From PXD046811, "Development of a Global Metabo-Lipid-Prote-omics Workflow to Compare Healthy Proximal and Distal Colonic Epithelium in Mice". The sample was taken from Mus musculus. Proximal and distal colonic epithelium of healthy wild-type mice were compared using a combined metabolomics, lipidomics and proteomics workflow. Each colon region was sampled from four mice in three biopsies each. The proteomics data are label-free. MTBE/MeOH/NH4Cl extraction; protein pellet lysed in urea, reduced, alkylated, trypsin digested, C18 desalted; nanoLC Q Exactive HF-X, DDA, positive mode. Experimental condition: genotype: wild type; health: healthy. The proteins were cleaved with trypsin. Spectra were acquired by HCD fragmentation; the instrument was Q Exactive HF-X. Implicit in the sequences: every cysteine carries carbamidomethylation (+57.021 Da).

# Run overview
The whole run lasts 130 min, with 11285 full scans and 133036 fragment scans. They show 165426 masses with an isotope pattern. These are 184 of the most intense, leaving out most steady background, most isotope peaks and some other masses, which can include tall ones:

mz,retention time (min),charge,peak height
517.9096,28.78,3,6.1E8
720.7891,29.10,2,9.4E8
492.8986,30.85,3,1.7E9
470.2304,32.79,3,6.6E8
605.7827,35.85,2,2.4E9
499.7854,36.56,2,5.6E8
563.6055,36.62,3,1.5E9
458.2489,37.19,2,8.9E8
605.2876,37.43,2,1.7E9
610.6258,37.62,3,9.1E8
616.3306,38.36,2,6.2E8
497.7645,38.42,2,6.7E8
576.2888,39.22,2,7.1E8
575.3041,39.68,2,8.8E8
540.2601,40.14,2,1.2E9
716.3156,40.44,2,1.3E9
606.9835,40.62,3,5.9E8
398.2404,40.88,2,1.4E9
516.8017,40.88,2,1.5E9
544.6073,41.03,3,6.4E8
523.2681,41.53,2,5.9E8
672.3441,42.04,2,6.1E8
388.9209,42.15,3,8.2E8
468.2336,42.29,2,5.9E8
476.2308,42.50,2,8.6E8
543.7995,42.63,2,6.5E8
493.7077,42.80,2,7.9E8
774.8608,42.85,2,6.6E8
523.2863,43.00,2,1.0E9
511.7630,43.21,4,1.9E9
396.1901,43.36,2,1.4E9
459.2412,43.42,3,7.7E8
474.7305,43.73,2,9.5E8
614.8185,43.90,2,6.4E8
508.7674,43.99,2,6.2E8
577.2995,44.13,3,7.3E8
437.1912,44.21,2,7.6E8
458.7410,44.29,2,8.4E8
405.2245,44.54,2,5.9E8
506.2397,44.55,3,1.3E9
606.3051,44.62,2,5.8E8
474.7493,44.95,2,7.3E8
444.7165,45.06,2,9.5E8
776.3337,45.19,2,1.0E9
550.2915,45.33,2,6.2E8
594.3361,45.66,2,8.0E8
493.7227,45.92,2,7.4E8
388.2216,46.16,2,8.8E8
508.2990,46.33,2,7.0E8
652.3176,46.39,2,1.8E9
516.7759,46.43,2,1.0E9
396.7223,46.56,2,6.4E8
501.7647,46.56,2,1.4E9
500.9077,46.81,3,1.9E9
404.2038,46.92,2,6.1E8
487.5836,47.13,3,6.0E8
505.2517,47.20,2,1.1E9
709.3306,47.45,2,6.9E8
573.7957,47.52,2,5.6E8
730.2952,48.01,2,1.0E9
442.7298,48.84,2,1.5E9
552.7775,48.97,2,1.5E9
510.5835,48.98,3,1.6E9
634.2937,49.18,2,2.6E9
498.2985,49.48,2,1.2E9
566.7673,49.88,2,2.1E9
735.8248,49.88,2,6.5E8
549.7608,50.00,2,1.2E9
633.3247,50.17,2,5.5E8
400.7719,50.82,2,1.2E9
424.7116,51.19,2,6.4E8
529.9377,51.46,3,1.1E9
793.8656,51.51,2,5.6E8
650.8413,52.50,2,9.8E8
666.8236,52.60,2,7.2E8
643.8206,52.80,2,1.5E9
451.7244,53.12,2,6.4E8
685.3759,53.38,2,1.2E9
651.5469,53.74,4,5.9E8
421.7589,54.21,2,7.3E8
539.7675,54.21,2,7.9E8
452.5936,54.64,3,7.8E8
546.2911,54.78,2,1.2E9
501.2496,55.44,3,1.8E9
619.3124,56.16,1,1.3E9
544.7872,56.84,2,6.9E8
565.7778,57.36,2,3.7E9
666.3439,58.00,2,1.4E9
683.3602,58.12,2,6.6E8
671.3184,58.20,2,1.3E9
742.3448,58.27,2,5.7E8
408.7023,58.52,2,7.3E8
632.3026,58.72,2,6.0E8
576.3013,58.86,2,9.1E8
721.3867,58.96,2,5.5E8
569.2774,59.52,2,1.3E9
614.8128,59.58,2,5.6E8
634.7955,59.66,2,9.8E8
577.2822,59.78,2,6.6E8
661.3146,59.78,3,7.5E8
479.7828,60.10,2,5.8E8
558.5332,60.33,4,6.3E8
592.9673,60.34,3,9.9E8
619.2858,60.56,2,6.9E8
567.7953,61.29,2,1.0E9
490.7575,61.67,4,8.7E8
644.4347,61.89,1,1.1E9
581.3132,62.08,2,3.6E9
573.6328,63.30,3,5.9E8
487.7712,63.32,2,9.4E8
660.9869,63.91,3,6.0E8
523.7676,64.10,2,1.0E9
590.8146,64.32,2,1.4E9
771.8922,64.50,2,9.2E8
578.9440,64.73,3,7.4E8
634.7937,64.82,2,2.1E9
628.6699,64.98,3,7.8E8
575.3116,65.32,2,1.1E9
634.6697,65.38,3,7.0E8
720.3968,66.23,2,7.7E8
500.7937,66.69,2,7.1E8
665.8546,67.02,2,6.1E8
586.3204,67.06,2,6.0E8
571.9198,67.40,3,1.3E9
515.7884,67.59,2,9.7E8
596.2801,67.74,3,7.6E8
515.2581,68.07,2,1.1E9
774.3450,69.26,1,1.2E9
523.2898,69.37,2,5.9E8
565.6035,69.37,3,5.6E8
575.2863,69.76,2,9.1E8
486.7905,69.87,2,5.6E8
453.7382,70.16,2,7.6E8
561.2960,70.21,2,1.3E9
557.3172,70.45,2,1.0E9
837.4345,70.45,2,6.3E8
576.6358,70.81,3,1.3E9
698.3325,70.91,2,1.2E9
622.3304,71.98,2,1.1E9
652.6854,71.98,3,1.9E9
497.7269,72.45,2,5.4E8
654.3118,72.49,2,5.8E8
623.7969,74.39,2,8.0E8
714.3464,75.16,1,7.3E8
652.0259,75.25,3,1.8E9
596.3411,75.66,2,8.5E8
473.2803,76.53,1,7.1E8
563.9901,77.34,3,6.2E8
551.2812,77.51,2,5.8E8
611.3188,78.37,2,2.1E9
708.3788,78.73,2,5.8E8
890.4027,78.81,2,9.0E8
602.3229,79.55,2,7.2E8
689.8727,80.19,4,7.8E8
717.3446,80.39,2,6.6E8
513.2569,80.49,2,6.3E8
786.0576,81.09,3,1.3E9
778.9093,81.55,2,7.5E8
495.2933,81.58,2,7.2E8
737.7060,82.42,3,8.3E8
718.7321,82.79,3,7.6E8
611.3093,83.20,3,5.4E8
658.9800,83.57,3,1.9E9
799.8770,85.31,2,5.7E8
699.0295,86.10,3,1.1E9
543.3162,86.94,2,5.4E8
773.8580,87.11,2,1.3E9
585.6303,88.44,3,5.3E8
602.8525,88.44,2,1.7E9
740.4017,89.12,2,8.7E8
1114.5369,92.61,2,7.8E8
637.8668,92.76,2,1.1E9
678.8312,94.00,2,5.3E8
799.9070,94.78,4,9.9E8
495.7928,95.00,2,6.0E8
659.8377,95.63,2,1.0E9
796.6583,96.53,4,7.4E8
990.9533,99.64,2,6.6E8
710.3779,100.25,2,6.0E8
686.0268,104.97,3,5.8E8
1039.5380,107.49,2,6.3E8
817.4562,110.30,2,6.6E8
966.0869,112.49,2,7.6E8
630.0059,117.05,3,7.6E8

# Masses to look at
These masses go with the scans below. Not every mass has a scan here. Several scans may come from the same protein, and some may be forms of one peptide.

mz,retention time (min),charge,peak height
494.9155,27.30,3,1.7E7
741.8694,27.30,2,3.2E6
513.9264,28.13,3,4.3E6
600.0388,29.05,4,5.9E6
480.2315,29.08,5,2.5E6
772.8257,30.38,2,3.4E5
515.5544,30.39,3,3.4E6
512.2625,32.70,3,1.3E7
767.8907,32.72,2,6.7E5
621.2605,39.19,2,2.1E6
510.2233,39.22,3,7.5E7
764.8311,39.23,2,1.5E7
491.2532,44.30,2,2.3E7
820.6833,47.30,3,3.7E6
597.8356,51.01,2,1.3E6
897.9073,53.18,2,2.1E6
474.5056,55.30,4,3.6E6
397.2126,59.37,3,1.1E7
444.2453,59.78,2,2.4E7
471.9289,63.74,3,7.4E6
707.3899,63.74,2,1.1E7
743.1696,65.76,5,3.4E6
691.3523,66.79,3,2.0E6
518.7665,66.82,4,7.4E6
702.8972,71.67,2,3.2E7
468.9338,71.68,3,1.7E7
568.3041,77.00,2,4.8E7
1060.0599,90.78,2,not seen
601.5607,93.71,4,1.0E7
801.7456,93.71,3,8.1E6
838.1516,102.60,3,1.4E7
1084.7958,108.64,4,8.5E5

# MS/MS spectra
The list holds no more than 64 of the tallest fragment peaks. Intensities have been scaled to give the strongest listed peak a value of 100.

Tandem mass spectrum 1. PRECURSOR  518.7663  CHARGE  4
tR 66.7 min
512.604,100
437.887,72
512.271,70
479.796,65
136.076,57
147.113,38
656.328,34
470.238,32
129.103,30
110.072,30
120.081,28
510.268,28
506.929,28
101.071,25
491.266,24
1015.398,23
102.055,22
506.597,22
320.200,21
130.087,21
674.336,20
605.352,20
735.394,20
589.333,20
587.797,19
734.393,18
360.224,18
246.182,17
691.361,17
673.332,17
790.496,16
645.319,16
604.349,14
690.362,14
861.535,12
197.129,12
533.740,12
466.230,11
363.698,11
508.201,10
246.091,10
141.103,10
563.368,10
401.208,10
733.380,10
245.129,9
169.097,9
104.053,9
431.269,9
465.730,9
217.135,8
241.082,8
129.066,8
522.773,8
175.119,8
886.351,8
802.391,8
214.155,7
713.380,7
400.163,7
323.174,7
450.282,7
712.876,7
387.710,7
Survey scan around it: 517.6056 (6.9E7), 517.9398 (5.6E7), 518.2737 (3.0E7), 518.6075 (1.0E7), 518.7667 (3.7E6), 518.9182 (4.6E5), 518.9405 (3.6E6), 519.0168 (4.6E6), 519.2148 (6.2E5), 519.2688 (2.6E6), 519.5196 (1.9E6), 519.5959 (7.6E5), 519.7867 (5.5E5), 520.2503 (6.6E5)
Matched peaks: 102.06 = imm. E | 120.08 = imm. F | 175.12 = y1 | 217.14 = y3-17^2 | 320.20 = y9^3 | 431.27 = y8^2 | 450.28 = y3 | 479.80 = y9^2 | 508.20 = b9^2 | 563.37 = y4 | 735.39 = y14-18^2 | 790.50 = y7 | 861.54 = y8 | 886.35 = b8 | 1015.40 = b9
Possible peptides:
- SPDREDGEEVPAGGILFKR - probable
Protein: Synemin (Synm, Q70IV5)
Looks chimeric with: QLREYQELMNVK (3+, m/z 517.61): 147.11 = y1 | 246.18 = y2 | 360.22 = y3 | 491.27 = y4 | 604.35 = y5 | 690.36 = b5

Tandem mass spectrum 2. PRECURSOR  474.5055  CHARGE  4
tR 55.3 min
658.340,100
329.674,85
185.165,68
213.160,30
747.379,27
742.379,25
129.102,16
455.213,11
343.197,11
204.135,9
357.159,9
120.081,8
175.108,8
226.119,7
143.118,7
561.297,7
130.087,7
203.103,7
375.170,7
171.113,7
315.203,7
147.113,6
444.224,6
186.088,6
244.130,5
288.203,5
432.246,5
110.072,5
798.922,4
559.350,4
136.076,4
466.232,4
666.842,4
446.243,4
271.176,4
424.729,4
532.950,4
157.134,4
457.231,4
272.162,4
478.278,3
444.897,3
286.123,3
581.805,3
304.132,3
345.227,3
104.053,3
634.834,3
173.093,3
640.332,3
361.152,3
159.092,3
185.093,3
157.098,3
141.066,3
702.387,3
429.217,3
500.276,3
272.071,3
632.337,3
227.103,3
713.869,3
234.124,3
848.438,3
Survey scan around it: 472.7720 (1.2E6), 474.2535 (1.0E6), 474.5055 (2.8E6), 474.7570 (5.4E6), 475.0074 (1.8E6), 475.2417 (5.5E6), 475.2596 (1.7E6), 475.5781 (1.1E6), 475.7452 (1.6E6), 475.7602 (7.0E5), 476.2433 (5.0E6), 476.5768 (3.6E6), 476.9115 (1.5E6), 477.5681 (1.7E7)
Matched peaks: 110.07 = imm. H | 143.12 = a2 | 171.11 = b2 | 271.18 = y2-17 | 288.20 = y2 | 532.95 = y15^3 | 561.30 = y5 | 632.34 = y6 | 634.83 = y11^2 | 713.87 = y13^2 | 742.38 = y14^2 | 798.92 = y15^2
Possible peptides:
- LGGAIGSAHLKEEASGELR - probable
Protein: Synemin (Synm, Q70IV5)

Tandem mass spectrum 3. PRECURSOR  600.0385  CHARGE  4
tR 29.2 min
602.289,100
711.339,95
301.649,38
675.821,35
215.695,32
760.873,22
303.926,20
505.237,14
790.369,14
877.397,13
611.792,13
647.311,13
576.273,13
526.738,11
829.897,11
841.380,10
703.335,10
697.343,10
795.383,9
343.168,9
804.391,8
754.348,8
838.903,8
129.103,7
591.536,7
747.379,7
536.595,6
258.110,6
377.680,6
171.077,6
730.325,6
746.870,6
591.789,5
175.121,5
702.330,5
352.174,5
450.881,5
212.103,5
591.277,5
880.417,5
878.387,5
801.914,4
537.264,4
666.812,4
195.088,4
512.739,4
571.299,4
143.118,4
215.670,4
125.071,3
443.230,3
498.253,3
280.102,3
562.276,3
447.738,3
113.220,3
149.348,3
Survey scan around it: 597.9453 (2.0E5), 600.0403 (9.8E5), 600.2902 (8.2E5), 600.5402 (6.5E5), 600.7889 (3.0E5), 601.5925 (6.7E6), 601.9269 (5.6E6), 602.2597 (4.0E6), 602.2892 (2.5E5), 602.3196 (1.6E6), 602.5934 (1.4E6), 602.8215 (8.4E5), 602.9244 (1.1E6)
Matched peaks: 175.12 = y1 | 195.09 = internal GH | 301.65 = y5^2 | 343.17 = y6-18^2 | 352.17 = y6^2 | 450.88 = b13^3 | 505.24 = y4 | 526.74 = b9^2 | 536.60 = b16^3 | 576.27 = b10^2 | 602.29 = y5 | 611.79 = b11^2 | 647.31 = b12^2 | 666.81 = b13-18^2 | 675.82 = b13^2 | 702.33 = b14-18^2 | 703.34 = y6 | 711.34 = b14^2 | 730.33 = b6 | 760.87 = b15^2 | 790.37 = y7 | 795.38 = b16-18^2 | 804.39 = b16^2 | 838.90 = b17-18^2 | 877.40 = y8
Possible peptides:
- ESYRGHQGHVAAGAVSSTPSNER - confident
Protein: Synemin (Synm, Q70IV5)

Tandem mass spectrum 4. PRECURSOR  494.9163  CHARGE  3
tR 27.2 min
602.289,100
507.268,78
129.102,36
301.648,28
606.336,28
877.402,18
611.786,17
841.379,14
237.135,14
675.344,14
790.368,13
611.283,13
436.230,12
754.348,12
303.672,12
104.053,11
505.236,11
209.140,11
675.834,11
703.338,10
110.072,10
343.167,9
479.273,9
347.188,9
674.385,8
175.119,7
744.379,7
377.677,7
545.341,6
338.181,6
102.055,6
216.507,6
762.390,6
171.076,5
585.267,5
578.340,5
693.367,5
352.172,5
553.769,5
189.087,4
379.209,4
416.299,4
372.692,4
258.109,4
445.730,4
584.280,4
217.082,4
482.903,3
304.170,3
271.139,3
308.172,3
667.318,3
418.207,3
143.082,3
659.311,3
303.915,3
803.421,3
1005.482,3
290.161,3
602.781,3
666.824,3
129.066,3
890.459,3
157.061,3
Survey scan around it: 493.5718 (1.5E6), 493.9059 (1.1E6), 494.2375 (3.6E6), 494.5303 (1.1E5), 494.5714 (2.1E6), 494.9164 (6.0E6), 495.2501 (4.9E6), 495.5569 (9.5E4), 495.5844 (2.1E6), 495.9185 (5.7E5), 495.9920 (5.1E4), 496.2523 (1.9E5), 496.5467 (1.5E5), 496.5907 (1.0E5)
Relative to scan 3, the neutral mass is about 914.40 Da lighter. The peaks in common include scan 3's y1, y4, y5, y5^2, y6, y6^2, y7 and y8. Moved by the same mass, divided by the ion's charge: that scan's b15^2 to 303.67 (b7^2 here), b16^2 to 347.19 (b8^2 here).
Matched peaks: 102.06 = imm. E | 110.07 = imm. H | 129.07 = internal AG | 143.08 = internal AA | 171.08 = internal ST-18 | 175.12 = y1 | 189.09 = internal ST | 209.14 = a2 | 237.14 = b2 | 271.14 = internal AAGA | 290.16 = b3-18 | 301.65 = y5^2 | 303.67 = b7^2 | 308.17 = b3 | 338.18 = b8-18^2 | 343.17 = y6-18^2 | 347.19 = b8^2 | 352.17 = y6^2 | 379.21 = b4 | 418.21 = y3 | 436.23 = b5 | 479.27 = a6 | 505.24 = y4 | 507.27 = b6 | 578.34 = a7 | 584.28 = y5-18 | 585.27 = y5-17 | 602.29 = y5 | 606.34 = b7 | 693.37 = b8 | 703.34 = y6 | 762.39 = b9-18 | 790.37 = y7 | 877.40 = y8
Possible peptides:
- HVAAGAVSSTPSNER - confident
Protein: Synemin (Synm, Q70IV5)

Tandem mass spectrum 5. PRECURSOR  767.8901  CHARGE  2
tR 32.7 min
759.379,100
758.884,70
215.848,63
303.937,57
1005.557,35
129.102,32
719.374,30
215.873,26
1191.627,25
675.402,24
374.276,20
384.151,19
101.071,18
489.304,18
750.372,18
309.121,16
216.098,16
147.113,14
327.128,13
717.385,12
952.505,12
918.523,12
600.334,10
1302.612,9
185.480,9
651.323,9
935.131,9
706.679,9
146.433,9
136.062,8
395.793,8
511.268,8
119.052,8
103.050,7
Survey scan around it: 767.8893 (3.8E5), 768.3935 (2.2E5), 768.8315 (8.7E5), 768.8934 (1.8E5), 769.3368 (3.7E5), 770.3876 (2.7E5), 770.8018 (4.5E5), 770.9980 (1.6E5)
Matched peaks: 101.07 = a1 | 129.10 = y1-18 | 147.11 = y1 | 216.10 = b2 | 327.13 = b3-17 | 374.28 = y3 | 384.15 = b4-17 | 489.30 = y4 | 675.40 = y6 | 758.88 = p-18^2 | 759.38 = p-17^2 | 918.52 = y9 | 1005.56 = y10 | 1191.63 = y12
Possible peptides:
- QSQGESGSVSVDVKK - confident
Protein: Synemin (Synm, Q70IV5)

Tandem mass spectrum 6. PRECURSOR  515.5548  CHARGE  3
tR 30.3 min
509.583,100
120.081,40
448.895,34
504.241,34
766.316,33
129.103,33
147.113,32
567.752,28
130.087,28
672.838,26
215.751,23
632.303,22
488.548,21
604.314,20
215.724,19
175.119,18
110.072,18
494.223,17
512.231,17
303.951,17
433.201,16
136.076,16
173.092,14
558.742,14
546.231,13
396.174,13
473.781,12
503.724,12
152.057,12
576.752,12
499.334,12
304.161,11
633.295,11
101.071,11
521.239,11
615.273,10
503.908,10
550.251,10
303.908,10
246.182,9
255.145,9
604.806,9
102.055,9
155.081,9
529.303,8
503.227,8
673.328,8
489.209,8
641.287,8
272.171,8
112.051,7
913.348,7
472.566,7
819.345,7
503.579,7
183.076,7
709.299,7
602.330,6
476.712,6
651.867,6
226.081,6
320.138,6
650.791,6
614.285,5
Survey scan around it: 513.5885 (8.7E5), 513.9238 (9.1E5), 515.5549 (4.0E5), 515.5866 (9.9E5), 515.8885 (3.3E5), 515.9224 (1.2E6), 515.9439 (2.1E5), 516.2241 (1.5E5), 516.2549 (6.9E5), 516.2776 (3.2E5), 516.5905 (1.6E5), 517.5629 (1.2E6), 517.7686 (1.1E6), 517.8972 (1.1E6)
Matched peaks: 101.07 = imm. Q | 102.06 = imm. E | 136.08 = imm. Y | 175.12 = y1 | 304.16 = y2 | 433.20 = y3 | 494.22 = p-64^3 | 504.24 = y4 | 546.23 = b4 | 614.29 = y5-18 | 615.27 = y5-17 | 632.30 = y5 | 709.30 = b5 | 766.32 = b6 | 819.35 = y7-17 | 913.35 = b7
Possible peptides:
- MREEYGM[Oxidation]QAEER - confident
Protein: Synemin (Synm, Q70IV5)

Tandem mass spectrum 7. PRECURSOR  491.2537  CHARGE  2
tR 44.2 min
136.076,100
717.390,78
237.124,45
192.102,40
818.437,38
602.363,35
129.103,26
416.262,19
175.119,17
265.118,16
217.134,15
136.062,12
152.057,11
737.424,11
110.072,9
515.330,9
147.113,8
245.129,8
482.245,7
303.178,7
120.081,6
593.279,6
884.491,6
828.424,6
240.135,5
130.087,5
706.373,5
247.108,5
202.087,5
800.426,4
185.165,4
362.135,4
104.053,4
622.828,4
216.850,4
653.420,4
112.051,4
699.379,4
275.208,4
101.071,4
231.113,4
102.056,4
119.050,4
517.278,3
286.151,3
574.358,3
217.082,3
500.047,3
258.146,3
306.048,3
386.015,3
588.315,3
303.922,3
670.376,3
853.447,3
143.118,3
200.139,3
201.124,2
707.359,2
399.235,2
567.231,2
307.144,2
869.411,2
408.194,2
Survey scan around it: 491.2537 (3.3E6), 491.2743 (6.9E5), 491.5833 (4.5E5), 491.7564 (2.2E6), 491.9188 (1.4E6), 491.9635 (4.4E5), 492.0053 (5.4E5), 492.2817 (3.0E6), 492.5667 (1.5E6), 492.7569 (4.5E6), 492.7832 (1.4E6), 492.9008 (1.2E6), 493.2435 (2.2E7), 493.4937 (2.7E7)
Matched peaks: 101.07 = imm. Q | 136.08 = imm. Y | 175.12 = y1 | 217.08 = internal TN[Deamidated] | 237.12 = a2 | 247.11 = b2-18 | 265.12 = b2 | 286.15 = y2-17 | 303.18 = y2 | 362.14 = b3-18 | 399.24 = y3-17 | 416.26 = y3 | 482.25 = p-18^2 | 515.33 = y4 | 602.36 = y5 | 699.38 = y6-18 | 717.39 = y6 | 800.43 = y7-18 | 818.44 = y7
Possible peptides:
- YTN[Deamidated]SVLQR - confident
Protein: Synemin (Synm, Q70IV5)

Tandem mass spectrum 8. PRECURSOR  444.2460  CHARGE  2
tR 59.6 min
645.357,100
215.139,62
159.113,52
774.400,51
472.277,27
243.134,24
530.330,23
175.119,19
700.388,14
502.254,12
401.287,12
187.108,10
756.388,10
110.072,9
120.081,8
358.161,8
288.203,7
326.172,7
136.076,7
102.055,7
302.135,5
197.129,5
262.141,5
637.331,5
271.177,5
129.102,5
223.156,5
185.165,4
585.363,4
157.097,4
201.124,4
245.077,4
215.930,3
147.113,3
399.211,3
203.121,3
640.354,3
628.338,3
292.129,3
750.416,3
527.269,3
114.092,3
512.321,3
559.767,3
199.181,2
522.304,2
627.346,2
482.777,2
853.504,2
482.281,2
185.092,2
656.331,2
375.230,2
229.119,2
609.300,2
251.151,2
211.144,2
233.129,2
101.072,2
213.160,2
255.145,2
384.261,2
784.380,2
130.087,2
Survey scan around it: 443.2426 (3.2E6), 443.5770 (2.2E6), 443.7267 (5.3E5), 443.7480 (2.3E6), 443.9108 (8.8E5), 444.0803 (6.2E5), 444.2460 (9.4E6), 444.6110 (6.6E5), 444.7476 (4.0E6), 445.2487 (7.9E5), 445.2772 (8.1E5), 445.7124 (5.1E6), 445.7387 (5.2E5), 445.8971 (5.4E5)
Matched peaks: 102.06 = imm. E | 175.12 = y1 | 215.14 = a2 | 243.13 = b2 | 245.08 = internal ED | 271.18 = y2-17 | 288.20 = y2 | 358.16 = b3 | 384.26 = y3-17 | 401.29 = y3 | 512.32 = y4-18 | 530.33 = y4 | 627.35 = y5-18 | 645.36 = y5 | 756.39 = y6-18 | 774.40 = y6
Possible peptides:
- LEDELLR - confident
Protein: Synemin (Synm, Q70IV5) (or a close relative)

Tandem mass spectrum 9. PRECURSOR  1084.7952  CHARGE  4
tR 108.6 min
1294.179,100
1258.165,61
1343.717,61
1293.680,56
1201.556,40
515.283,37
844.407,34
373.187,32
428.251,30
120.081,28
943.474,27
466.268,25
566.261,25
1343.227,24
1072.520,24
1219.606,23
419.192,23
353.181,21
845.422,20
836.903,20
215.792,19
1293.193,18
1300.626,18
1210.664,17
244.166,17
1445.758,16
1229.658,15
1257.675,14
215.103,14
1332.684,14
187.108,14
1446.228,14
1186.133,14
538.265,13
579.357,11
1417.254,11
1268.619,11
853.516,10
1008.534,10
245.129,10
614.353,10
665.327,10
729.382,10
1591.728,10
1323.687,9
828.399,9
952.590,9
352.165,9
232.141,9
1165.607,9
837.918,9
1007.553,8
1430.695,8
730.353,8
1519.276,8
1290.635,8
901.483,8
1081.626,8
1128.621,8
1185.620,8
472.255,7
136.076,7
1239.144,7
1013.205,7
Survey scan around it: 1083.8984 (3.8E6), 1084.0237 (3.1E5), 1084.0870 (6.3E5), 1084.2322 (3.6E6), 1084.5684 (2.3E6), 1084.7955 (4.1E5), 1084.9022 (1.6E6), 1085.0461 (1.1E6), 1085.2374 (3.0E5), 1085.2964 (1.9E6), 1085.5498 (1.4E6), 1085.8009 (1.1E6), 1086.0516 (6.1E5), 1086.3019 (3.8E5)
Matched peaks: 120.08 = imm. F | 136.08 = imm. Y | 244.17 = y2 | 373.19 = internal PFQ | 428.25 = y4 | 472.26 = internal PFQV | 515.28 = y5 | 614.35 = y6 | 729.38 = y7 | 828.40 = y15-17^2 | 836.90 = y15^2 | 844.41 = y8 | 853.52 = b8 | 901.48 = b16^2 | 943.47 = y9 | 952.59 = b9 | 1072.52 = y10 | 1081.63 = b10 | 1201.56 = y11 | 1210.66 = b11 | 1300.63 = y12 | 1323.69 = b25-18^2 | 1332.68 = b25^2 | 1446.23 = b27-17^2
Possible peptides:
- AKVVNVEIVEEPMSYIGGGKIDFSTPFQVEEVDDVSPSPK - probable
Protein: Synemin (Synm, Q70IV5)

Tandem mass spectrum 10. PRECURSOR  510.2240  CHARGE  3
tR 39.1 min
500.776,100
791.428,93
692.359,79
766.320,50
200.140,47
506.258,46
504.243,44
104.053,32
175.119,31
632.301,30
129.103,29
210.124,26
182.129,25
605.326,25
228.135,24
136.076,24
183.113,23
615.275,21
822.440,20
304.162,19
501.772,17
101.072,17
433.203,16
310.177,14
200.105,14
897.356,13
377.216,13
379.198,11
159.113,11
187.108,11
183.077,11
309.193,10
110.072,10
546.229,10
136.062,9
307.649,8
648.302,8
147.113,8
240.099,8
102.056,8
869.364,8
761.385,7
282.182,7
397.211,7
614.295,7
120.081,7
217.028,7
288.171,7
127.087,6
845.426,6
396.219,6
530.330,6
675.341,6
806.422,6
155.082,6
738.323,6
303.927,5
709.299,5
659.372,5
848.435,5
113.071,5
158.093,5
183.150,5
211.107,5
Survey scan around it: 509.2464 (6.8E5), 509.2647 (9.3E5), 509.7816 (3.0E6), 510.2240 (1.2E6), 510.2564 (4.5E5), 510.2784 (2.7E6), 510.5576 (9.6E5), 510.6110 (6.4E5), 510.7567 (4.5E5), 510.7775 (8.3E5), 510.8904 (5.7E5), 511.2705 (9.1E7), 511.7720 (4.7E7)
Compared with scan 6, this peptide measures about 15.99 Da lighter. The peaks in common include scan 6's b4, b5, b6, y1, y2, y3, y4 and y5. Shifted by that mass: that scan's b7 to 897.36.
Matched peaks: 101.07 = imm. Q | 102.06 = imm. E | 104.05 = imm. M | 136.08 = imm. Y | 158.09 = y1-17 | 175.12 = y1 | 304.16 = y2 | 307.65 = y5-18^2 | 433.20 = y3 | 504.24 = y4 | 546.23 = b4 | 614.30 = y5-18 | 615.28 = y5-17 | 632.30 = y5 | 709.30 = b5 | 738.32 = a6 | 766.32 = b6 | 869.36 = a7 | 897.36 = b7
Possible peptides:
- MREEYGMQAEER - confident
Protein: Synemin (Synm, Q70IV5)

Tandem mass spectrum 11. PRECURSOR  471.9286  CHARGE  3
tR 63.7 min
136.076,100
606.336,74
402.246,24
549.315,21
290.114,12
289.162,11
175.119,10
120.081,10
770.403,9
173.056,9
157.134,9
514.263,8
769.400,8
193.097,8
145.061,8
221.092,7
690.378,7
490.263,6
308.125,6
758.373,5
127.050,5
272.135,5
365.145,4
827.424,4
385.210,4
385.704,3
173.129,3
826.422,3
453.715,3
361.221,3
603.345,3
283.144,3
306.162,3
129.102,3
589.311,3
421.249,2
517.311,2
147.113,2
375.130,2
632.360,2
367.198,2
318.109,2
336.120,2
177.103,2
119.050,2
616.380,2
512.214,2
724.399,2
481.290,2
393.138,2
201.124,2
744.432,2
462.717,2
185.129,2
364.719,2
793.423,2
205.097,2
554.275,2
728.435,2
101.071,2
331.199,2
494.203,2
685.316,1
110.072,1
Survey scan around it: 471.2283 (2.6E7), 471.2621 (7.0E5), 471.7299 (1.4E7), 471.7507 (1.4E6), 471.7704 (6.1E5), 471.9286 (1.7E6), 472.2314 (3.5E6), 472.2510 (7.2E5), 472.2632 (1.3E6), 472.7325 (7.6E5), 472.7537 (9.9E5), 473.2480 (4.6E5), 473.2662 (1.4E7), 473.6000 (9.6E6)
Matched peaks: 175.12 = y1 | 306.16 = b5^2 | 361.22 = y3 | 490.26 = y4 | 514.26 = b4 | 603.35 = y5 | 690.38 = y6 | 724.40 = b6 | 793.42 = b7-18
Possible peptides:
- EREVPISLEVSR - probable
Protein: Synemin (Synm, Q70IV5)

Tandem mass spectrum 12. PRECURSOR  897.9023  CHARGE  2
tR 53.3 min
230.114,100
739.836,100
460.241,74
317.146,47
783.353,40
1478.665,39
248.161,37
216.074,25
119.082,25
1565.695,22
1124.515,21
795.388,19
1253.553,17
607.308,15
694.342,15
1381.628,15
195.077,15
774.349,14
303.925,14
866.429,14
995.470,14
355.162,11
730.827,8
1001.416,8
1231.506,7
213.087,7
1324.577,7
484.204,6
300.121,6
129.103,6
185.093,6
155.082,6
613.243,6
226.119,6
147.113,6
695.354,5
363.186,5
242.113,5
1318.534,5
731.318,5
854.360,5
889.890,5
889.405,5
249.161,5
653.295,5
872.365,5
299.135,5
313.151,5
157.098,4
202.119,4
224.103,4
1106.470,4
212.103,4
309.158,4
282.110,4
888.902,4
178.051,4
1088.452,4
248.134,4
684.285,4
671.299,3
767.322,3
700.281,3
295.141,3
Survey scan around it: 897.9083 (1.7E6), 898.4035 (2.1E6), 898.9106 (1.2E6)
Matched peaks: 129.10 = y1-18 | 147.11 = y1 | 155.08 = internal PG | 157.10 = internal SP-28 | 185.09 = internal SP | 202.12 = a2 | 212.10 = b2-18 | 213.09 = b2-17 | 224.10 = internal SPG-18 | 226.12 = internal PGA | 230.11 = b2 | 242.11 = internal SPG | 248.16 = y2 | 295.14 = internal QSP-18 | 299.14 = b3-18 | 300.12 = b3-17 | 313.15 = internal QSP | 317.15 = b3 | 355.16 = internal PGAE | 363.19 = y3 | 460.24 = y4 | 484.20 = internal PGAEE | 607.31 = y5 | 613.24 = internal PGAEEE | 653.30 = b7-18 | 671.30 = b7 | 694.34 = y6 | 730.83 = y14-18^2 | 731.32 = y14-17^2 | 739.84 = y14^2 | 774.35 = y15-18^2 | 783.35 = y15^2 | 795.39 = y7 | 866.43 = y8 | 888.90 = p-18^2 | 889.41 = p-18^2 isotope | 995.47 = y9 | 1124.52 = y10 | 1253.55 = y11 | 1318.53 = b13-17 | 1478.67 = y14 | 1565.70 = y15
Possible peptides:
- TQSPGAEEEATSFPDTK - confident
Protein: Synemin (Synm, Q70IV5)

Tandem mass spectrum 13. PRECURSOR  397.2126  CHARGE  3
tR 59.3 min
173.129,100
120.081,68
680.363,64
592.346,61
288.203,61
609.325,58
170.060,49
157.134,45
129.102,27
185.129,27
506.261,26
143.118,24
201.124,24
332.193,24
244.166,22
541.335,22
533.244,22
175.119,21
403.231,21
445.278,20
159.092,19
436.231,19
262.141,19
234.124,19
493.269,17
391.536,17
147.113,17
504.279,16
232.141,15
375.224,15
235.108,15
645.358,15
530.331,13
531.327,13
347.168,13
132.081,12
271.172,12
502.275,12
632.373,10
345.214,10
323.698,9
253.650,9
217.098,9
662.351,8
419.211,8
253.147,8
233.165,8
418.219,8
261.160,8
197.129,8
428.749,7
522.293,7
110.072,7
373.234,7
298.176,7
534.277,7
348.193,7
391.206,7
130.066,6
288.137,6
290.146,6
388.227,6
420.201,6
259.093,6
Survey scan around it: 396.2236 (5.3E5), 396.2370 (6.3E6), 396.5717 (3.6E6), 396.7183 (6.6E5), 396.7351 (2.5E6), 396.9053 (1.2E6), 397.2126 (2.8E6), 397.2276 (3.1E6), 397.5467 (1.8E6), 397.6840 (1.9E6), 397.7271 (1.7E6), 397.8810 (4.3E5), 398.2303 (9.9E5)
Matched peaks: 159.09 = imm. W | 175.12 = y1 | 288.14 = a2 | 290.15 = y2 | 373.23 = y6^2 | 391.21 = p-18^3 | 391.54 = p-17^3 | 403.23 = y3 | 428.75 = y7-18^2 | 493.27 = y8-18^2 | 502.28 = y8^2 | 531.33 = y4 | 632.37 = y5
Possible peptides:
- WEELTKLDR - probable
Protein: Synemin (Synm, Q70IV5)

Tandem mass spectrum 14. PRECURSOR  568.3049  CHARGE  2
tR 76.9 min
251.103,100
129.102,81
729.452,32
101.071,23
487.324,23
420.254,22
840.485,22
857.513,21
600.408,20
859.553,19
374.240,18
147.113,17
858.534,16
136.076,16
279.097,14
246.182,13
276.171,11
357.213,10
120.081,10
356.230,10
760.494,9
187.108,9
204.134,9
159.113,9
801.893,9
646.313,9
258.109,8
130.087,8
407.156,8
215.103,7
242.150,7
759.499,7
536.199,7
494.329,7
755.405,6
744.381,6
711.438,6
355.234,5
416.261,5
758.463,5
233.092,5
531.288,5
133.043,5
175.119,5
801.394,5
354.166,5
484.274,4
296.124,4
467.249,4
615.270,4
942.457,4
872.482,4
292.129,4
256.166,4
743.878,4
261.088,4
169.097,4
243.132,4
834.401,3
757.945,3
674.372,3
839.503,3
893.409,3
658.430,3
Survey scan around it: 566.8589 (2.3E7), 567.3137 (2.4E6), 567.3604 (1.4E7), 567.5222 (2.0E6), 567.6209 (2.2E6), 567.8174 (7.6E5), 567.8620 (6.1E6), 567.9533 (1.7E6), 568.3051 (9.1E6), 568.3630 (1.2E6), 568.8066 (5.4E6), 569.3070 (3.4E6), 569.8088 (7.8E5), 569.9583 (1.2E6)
Matched peaks: 101.07 = imm. Q | 129.10 = y1-18 | 130.09 = y1-17 | 136.08 = imm. Y | 147.11 = y1 | 242.15 = internal LQ | 243.13 = internal EL | 246.18 = y2 | 251.10 = a2 | 258.11 = internal QE | 261.09 = b2-18 | 279.10 = b2 | 292.13 = internal YQ | 355.23 = internal LLQ | 356.23 = y3-18 | 357.21 = y3-17 | 374.24 = y3 | 407.16 = b3 | 420.25 = y7-18^2 | 484.27 = internal QELL | 487.32 = y4 | 536.20 = b4 | 600.41 = y5 | 711.44 = y6-18 | 729.45 = y6 | 839.50 = y7-18 | 840.49 = y7-17 | 857.51 = y7
Possible peptides:
- DYQELLQVK - confident
Protein: Synemin (Synm, Q70IV5)

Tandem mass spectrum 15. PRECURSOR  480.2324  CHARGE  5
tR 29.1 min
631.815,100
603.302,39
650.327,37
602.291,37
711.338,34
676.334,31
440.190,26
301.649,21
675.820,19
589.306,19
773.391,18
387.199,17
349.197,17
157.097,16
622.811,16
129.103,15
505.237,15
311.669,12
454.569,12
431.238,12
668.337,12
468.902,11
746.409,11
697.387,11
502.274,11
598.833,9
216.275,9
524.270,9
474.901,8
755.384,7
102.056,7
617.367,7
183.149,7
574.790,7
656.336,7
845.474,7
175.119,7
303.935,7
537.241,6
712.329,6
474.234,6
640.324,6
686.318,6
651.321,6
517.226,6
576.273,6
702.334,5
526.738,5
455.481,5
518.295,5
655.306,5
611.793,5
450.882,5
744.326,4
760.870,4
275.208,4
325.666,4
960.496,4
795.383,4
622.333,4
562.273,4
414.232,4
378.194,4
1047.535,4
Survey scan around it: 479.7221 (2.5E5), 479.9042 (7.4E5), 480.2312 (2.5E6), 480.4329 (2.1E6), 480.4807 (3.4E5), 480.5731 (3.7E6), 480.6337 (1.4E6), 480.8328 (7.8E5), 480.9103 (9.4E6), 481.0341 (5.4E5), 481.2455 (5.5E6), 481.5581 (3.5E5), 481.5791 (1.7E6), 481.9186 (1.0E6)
The same neutral mass as scan 3, in a different charge state and at about the same time. Recurring here: that scan's b13^2, b13^3, b14^2, b15^2, y1, y4, y5 and y5^2.
Matched peaks: 102.06 = a1 | 175.12 = y1 | 301.65 = y5^2 | 450.88 = b13^3 | 505.24 = y4 | 526.74 = b9^2 | 576.27 = b10^2 | 602.29 = y5 | 611.79 = b11^2 | 675.82 = b13^2 | 686.32 = y6-17 | 702.33 = b14-18^2 | 711.34 = b14^2 | 760.87 = b15^2 | 795.38 = b16-18^2
Possible peptides:
- ESYRGHQGHVAAGAVSSTPSNER - probable
Protein: Synemin (Synm, Q70IV5)

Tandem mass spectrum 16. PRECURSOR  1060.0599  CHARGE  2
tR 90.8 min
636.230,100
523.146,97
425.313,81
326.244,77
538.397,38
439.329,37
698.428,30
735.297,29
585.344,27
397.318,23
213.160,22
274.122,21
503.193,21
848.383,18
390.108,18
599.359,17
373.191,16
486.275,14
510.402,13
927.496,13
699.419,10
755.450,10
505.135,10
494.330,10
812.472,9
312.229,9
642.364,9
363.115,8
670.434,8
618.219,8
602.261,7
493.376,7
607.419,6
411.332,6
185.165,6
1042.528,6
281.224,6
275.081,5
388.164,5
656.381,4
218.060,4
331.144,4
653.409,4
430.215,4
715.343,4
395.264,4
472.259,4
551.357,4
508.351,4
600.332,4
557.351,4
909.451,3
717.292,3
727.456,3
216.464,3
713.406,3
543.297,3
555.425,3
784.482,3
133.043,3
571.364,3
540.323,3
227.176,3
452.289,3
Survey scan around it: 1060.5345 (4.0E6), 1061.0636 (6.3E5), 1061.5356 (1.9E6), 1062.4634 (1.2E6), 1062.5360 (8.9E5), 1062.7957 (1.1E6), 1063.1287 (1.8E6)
Matched peaks: 909.45 = y9
Possible peptides:
- AKVVNVEIVEEPMSYIGGGK - possible
Protein: Synemin (Synm, Q70IV5), if the peptide is right

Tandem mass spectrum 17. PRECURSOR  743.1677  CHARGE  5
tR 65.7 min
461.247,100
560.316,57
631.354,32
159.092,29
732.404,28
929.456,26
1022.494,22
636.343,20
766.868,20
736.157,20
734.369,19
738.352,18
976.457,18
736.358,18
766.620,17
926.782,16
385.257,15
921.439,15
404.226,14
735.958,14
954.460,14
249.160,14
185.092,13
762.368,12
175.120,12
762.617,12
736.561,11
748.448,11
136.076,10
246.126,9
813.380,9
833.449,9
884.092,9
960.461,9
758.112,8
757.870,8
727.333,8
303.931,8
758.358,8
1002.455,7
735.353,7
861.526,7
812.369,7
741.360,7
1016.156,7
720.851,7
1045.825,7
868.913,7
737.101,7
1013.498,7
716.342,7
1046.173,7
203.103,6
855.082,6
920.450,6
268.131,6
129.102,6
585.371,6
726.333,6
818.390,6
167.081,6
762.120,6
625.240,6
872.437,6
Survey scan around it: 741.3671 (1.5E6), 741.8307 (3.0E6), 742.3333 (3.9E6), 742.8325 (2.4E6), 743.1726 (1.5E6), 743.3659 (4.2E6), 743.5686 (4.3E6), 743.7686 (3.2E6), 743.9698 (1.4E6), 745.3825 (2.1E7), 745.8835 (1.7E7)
Matched peaks: 136.08 = imm. Y | 159.09 = imm. W | 175.12 = y1 | 185.09 = internal TT-18 | 203.10 = internal TT | 404.23 = y4 | 461.25 = y5 | 560.32 = y6 | 631.35 = y7 | 732.40 = y8 | 833.45 = y9 | 855.08 = b23^3 | 872.44 = b16^2 | 884.09 = b24^3 | 920.45 = b17-18^2 | 926.78 = b25^3 | 929.46 = b17^2 | 960.46 = b26^3 | 1013.50 = b18-18^2 | 1022.49 = b18^2
Possible peptides:
- RKTPWAAVNHSSASYSNWPGHLDSQTTTAVGSAAR - probable
Protein: Synemin (Synm, Q70IV5)

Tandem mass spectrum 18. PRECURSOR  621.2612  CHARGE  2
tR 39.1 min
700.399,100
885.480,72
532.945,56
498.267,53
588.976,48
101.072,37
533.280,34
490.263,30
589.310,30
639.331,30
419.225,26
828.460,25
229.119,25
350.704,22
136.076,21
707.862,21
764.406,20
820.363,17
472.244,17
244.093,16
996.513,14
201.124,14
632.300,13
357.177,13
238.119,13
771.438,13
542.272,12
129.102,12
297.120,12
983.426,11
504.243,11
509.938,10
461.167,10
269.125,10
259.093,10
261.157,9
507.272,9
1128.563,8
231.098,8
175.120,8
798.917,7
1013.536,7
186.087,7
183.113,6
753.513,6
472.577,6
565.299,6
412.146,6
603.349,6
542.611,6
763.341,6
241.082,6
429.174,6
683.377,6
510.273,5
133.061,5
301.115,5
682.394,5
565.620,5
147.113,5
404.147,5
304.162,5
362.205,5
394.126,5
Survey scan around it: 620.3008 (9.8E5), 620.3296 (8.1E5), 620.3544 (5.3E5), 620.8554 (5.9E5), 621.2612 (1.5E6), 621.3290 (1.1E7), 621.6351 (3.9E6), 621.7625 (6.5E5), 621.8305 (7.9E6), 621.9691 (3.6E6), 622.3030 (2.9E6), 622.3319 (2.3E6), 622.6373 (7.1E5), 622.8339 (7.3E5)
Relative to scan 10, the neutral mass is about 287.14 Da lighter. Recurring here: scan 10's y1, y2, y4 and y5. Shifted by that mass: that scan's b4 to 259.09 (b2 here).
Matched peaks: 101.07 = imm. Q | 136.08 = imm. Y | 175.12 = y1 | 231.10 = a2 | 241.08 = b2-18 | 259.09 = b2 | 304.16 = y2 | 404.15 = b3-18 | 461.17 = b4-18 | 504.24 = y4 | 632.30 = y5 | 763.34 = y6 | 820.36 = y7 | 983.43 = y8
Possible peptides:
- EEYGMQAEER - probable
Protein: Synemin (Synm, Q70IV5)
Looks chimeric with: LDQGGAPLAGTNK (2+, m/z 621.33): 147.11 = y1 | 229.12 = b2 | 261.16 = y2 | 357.18 = b3 | 362.21 = y3 | 419.23 = y4 | 490.26 = y5 | 603.35 = y6 | 700.40 = y7 | 771.44 = y8 | 828.46 = y9 | 885.48 = y10 | 1013.54 = y11 | 1128.56 = y12

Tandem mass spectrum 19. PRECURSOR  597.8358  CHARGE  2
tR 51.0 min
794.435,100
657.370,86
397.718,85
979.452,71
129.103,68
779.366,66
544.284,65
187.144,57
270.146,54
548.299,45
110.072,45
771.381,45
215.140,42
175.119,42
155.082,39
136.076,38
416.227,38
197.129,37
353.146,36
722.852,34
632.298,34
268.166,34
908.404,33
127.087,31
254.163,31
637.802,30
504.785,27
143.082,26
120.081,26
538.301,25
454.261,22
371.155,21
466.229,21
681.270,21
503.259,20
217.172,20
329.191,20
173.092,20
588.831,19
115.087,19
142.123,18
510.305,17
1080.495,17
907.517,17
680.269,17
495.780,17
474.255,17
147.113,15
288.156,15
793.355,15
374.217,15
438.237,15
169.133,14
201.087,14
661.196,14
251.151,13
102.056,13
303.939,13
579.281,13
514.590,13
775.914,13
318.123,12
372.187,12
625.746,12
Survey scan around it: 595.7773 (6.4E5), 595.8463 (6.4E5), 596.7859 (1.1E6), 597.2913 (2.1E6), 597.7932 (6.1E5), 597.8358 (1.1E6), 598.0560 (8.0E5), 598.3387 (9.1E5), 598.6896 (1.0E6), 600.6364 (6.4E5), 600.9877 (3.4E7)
Matched peaks: 110.07 = imm. H | 175.12 = y1 | 270.15 = b3-18 | 288.16 = b3 | 329.19 = y3 | 397.72 = y7^2 | 416.23 = y4 | 454.26 = y8^2 | 495.78 = y9-18^2 | 504.79 = y9^2 | 510.31 = a5 | 538.30 = b5 | 544.28 = y5 | 548.30 = y10^2 | 588.83 = p-18^2 | 657.37 = y6 | 794.44 = y7 | 907.52 = y8
Possible peptides:
- VSTIHLQSPGR - confident
Protein: Synemin (Synm, Q70IV5)

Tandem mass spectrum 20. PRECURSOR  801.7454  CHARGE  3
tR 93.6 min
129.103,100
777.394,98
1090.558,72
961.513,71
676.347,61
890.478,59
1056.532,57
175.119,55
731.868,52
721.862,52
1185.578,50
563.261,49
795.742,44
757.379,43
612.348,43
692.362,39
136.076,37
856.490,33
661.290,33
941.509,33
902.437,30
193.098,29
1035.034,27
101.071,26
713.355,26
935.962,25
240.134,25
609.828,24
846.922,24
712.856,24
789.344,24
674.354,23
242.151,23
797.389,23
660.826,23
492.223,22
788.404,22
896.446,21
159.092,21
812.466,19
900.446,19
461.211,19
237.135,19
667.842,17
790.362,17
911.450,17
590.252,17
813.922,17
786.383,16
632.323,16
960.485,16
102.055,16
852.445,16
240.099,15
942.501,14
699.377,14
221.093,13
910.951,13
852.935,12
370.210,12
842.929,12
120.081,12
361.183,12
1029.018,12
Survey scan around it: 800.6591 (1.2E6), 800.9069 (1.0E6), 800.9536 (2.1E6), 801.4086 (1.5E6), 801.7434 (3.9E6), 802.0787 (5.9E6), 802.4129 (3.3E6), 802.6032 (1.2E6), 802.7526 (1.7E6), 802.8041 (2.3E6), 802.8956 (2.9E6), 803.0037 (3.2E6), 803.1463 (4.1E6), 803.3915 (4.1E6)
Matched peaks: 101.07 = a1 | 102.06 = imm. E | 175.12 = y1 | 361.18 = y3 | 492.22 = y4 | 563.26 = y5 | 609.83 = y11^2 | 612.35 = b5 | 674.35 = y12^2 | 676.35 = y6 | 699.38 = b6 | 712.86 = b12-18^2 | 713.36 = b12-17^2 | 721.86 = b12^2 | 731.87 = y13^2 | 757.38 = b13^2 | 777.39 = y7 | 795.74 = p-18^3 | 812.47 = b7 | 813.92 = b14^2 | 852.94 = y15^2 | 890.48 = y8 | 896.45 = y16^2 | 941.51 = b8 | 961.51 = y9 | 1056.53 = b9 | 1090.56 = y10 | 1185.58 = b10
Possible peptides:
- QRVIDSLEDEKEALTLAMADR - confident
Protein: Synemin (Synm, Q70IV5)
Looks chimeric with: GYNPGLLVHSDLAYLQAEGGGDR (3+, m/z 801.40): 221.09 = b2 | 461.21 = y5 | 590.25 = y6 | 661.29 = y7 | 902.44 = y9

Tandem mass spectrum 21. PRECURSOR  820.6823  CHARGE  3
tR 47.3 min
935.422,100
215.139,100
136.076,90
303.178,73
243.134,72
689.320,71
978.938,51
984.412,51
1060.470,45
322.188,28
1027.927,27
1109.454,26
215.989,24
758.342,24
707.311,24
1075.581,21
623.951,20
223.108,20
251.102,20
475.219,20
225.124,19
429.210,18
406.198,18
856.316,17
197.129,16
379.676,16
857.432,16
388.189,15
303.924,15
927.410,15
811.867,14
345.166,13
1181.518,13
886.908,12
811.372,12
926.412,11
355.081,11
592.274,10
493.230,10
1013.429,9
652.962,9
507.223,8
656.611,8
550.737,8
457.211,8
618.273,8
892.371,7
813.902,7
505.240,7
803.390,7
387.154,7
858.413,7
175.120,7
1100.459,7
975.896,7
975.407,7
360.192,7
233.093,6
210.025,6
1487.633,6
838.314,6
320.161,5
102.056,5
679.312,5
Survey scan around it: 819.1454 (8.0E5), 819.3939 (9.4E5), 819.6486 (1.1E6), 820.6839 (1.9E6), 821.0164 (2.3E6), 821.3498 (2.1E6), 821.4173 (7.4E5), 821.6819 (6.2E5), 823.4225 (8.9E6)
Matched peaks: 102.06 = a1 | 136.08 = imm. Y | 175.12 = y1 | 215.14 = a2 | 223.11 = internal YS-28 | 225.12 = b2-18 | 233.09 = internal YS-18 | 243.13 = b2 | 251.10 = internal YS | 303.18 = y2 | 345.17 = y6^2 | 379.68 = y7-98^2 | 387.15 = internal PSSD | 388.19 = b3-18 | 406.20 = b3 | 429.21 = y8-98^2 | 475.22 = b4-18 | 493.23 = b4 | 505.24 = y4 | 592.27 = y5 | 689.32 = y6 | 758.34 = y7-98 | 838.31 = y7-18 | 856.32 = y7 | 892.37 = y16^2 | 935.42 = y18-98^2 | 975.41 = y18-18^2 | 975.90 = y18-17^2 | 978.94 = y19-98^2 | 984.41 = y18^2 | 1027.93 = y19^2 | 1060.47 = y20-98^2 | 1100.46 = y20-18^2 | 1109.45 = y20^2 | 1487.63 = b14-18
Possible peptides:
- ELYSPSGERDDAGQVS[Phospho]PSSDQR - confident
Protein: Synemin (Synm, Q70IV5)

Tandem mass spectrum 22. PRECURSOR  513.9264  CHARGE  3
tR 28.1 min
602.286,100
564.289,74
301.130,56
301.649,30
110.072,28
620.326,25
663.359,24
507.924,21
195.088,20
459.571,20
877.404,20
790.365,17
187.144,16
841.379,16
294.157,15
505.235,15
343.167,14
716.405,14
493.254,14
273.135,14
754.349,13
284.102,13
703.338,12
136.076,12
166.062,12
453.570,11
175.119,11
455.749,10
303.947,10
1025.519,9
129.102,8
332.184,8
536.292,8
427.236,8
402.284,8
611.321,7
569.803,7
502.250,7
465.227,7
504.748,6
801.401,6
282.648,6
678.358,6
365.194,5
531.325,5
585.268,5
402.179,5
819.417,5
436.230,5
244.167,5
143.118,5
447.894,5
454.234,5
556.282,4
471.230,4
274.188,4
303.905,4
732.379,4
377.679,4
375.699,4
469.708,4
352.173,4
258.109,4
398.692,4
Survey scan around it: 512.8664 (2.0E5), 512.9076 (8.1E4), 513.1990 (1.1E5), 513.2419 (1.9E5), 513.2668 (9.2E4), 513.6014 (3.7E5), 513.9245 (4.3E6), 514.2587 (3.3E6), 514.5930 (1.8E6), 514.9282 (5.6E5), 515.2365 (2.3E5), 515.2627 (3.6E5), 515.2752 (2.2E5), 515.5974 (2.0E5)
Relative to scan 4, the neutral mass is about 57.03 Da heavier. The peaks in common include scan 4's y1, y4, y5, y5^2, y6, y6^2, y7 and y8. Moved by the same mass: that scan's b2 to 294.16 (b3 here), b3 to 365.19 (b4 here), b4 to 436.23 (b5 here), b5 to 493.25 (b6 here), b6 to 564.29 (b7 here).
Matched peaks: 110.07 = imm. H | 175.12 = y1 | 195.09 = b2 | 282.65 = b7^2 | 294.16 = b3 | 301.65 = y5^2 | 332.18 = b8^2 | 343.17 = y6-18^2 | 352.17 = y6^2 | 365.19 = b4 | 375.70 = b9^2 | 436.23 = b5 | 493.25 = b6 | 505.24 = y4 | 507.92 = p-18^3 | 536.29 = a7 | 564.29 = b7 | 585.27 = y5-17 | 602.29 = y5 | 663.36 = b8 | 703.34 = y6 | 732.38 = b9-18 | 790.37 = y7 | 819.42 = b10-18 | 877.40 = y8
Possible peptides:
- GHVAAGAVSSTPSNER - probable
Protein: Synemin (Synm, Q70IV5)

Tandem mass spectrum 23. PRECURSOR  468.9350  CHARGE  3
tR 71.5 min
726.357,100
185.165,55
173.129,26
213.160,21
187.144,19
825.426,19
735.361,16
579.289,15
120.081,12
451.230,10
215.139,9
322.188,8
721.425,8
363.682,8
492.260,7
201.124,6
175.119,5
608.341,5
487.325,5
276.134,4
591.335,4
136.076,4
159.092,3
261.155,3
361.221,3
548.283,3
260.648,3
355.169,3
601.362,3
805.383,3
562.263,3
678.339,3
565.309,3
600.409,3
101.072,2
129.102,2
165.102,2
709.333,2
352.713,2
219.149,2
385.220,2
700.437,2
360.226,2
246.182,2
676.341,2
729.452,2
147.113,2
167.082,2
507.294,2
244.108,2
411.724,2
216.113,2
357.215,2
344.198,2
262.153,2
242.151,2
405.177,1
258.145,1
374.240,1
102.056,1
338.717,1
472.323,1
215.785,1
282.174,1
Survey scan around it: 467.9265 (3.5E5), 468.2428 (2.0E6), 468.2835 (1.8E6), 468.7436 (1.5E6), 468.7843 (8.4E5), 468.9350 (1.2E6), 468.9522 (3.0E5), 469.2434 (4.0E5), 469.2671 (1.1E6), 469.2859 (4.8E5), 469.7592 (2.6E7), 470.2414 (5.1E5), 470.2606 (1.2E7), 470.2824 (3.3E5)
Compared with scan 14, the neutral mass is about 269.19 Da heavier. Shared peaks include that scan's y1, y2, y3, y4, y5 and y6. Moved by the same mass: scan 14's b2 to 548.28 (b4 here), b3 to 676.34 (b5 here), b4 to 805.38 (b6 here).
Matched peaks: 101.07 = imm. Q | 102.06 = imm. E | 129.10 = y1-18 | 136.08 = imm. Y | 147.11 = y1 | 246.18 = y2 | 357.22 = y3-17 | 374.24 = y3 | 385.22 = b3 | 487.33 = y4 | 548.28 = b4 | 600.41 = y5 | 676.34 = b5 | 729.45 = y6 | 805.38 = b6
Possible peptides:
- LRDYQELLQVK - probable
Protein: Synemin (Synm, Q70IV5)
Looks chimeric with: IVFQEFR (2+, m/z 469.76): 175.12 = y1 | 213.16 = b2 | 322.19 = y2 | 360.23 = b3 | 451.23 = y3 | 579.29 = y4 | 726.36 = y5 | 825.43 = y6

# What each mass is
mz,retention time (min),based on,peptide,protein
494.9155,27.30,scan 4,HVAAGAVSSTPSNER,Synm
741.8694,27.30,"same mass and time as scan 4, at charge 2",HVAAGAVSSTPSNER,Synm
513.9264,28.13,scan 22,GHVAAGAVSSTPSNER,Synm
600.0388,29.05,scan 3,ESYRGHQGHVAAGAVSSTPSNER,Synm
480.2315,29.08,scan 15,ESYRGHQGHVAAGAVSSTPSNER,Synm
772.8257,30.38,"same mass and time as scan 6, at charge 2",MREEYGM[Oxidation]QAEER,Synm
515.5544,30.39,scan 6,MREEYGM[Oxidation]QAEER,Synm
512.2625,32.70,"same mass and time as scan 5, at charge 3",QSQGESGSVSVDVKK,Synm
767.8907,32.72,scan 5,QSQGESGSVSVDVKK,Synm
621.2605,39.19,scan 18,EEYGMQAEER,Synm
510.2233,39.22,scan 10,MREEYGMQAEER,Synm
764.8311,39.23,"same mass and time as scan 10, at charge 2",MREEYGMQAEER,Synm
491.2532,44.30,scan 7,YTN[Deamidated]SVLQR,Synm
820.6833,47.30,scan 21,ELYSPSGERDDAGQVS[Phospho]PSSDQR,Synm
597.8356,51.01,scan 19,VSTIHLQSPGR,Synm
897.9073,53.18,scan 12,TQSPGAEEEATSFPDTK,Synm
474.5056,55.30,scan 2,LGGAIGSAHLKEEASGELR,Synm
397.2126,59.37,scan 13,WEELTKLDR,Synm
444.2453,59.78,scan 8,LEDELLR,Synm (or a close relative)
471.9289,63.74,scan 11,EREVPISLEVSR,Synm
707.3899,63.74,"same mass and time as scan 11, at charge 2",EREVPISLEVSR,Synm
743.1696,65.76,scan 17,RKTPWAAVNHSSASYSNWPGHLDSQTTTAVGSAAR,Synm
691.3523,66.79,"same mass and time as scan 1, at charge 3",SPDREDGEEVPAGGILFKR,Synm
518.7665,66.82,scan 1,SPDREDGEEVPAGGILFKR,Synm
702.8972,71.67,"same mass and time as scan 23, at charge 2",LRDYQELLQVK,Synm
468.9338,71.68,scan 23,LRDYQELLQVK,Synm
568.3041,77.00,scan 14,DYQELLQVK,Synm
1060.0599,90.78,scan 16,AKVVNVEIVEEPMSYIGGGK (uncertain),"Synm, if the peptide is right"
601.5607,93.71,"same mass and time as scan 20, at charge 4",QRVIDSLEDEKEALTLAMADR,Synm
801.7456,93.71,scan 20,QRVIDSLEDEKEALTLAMADR,Synm
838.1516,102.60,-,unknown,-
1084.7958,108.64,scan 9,AKVVNVEIVEEPMSYIGGGKIDFSTPFQVEEVDDVSPSPK,Synm

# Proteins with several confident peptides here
- Scans 1, 2, 3, 4, 5, 6, 7, 8, 9, 10, 11, 12, 13, 14, 15, 17, 18, 19, 20, 21, 22 and 23: 20 peptides of Synemin (Synm, Q70IV5). These scans cover residues 251-301, 344-351, 361-395, 471-493, 540-548, 575-586, 592-602, 653-669, 743-782, 899-917, 974-988, 1049-1067 and 1072-1093 of its 1561 residues. 1 of the peptides could also come from a close relative. Scan 16 may belong here too.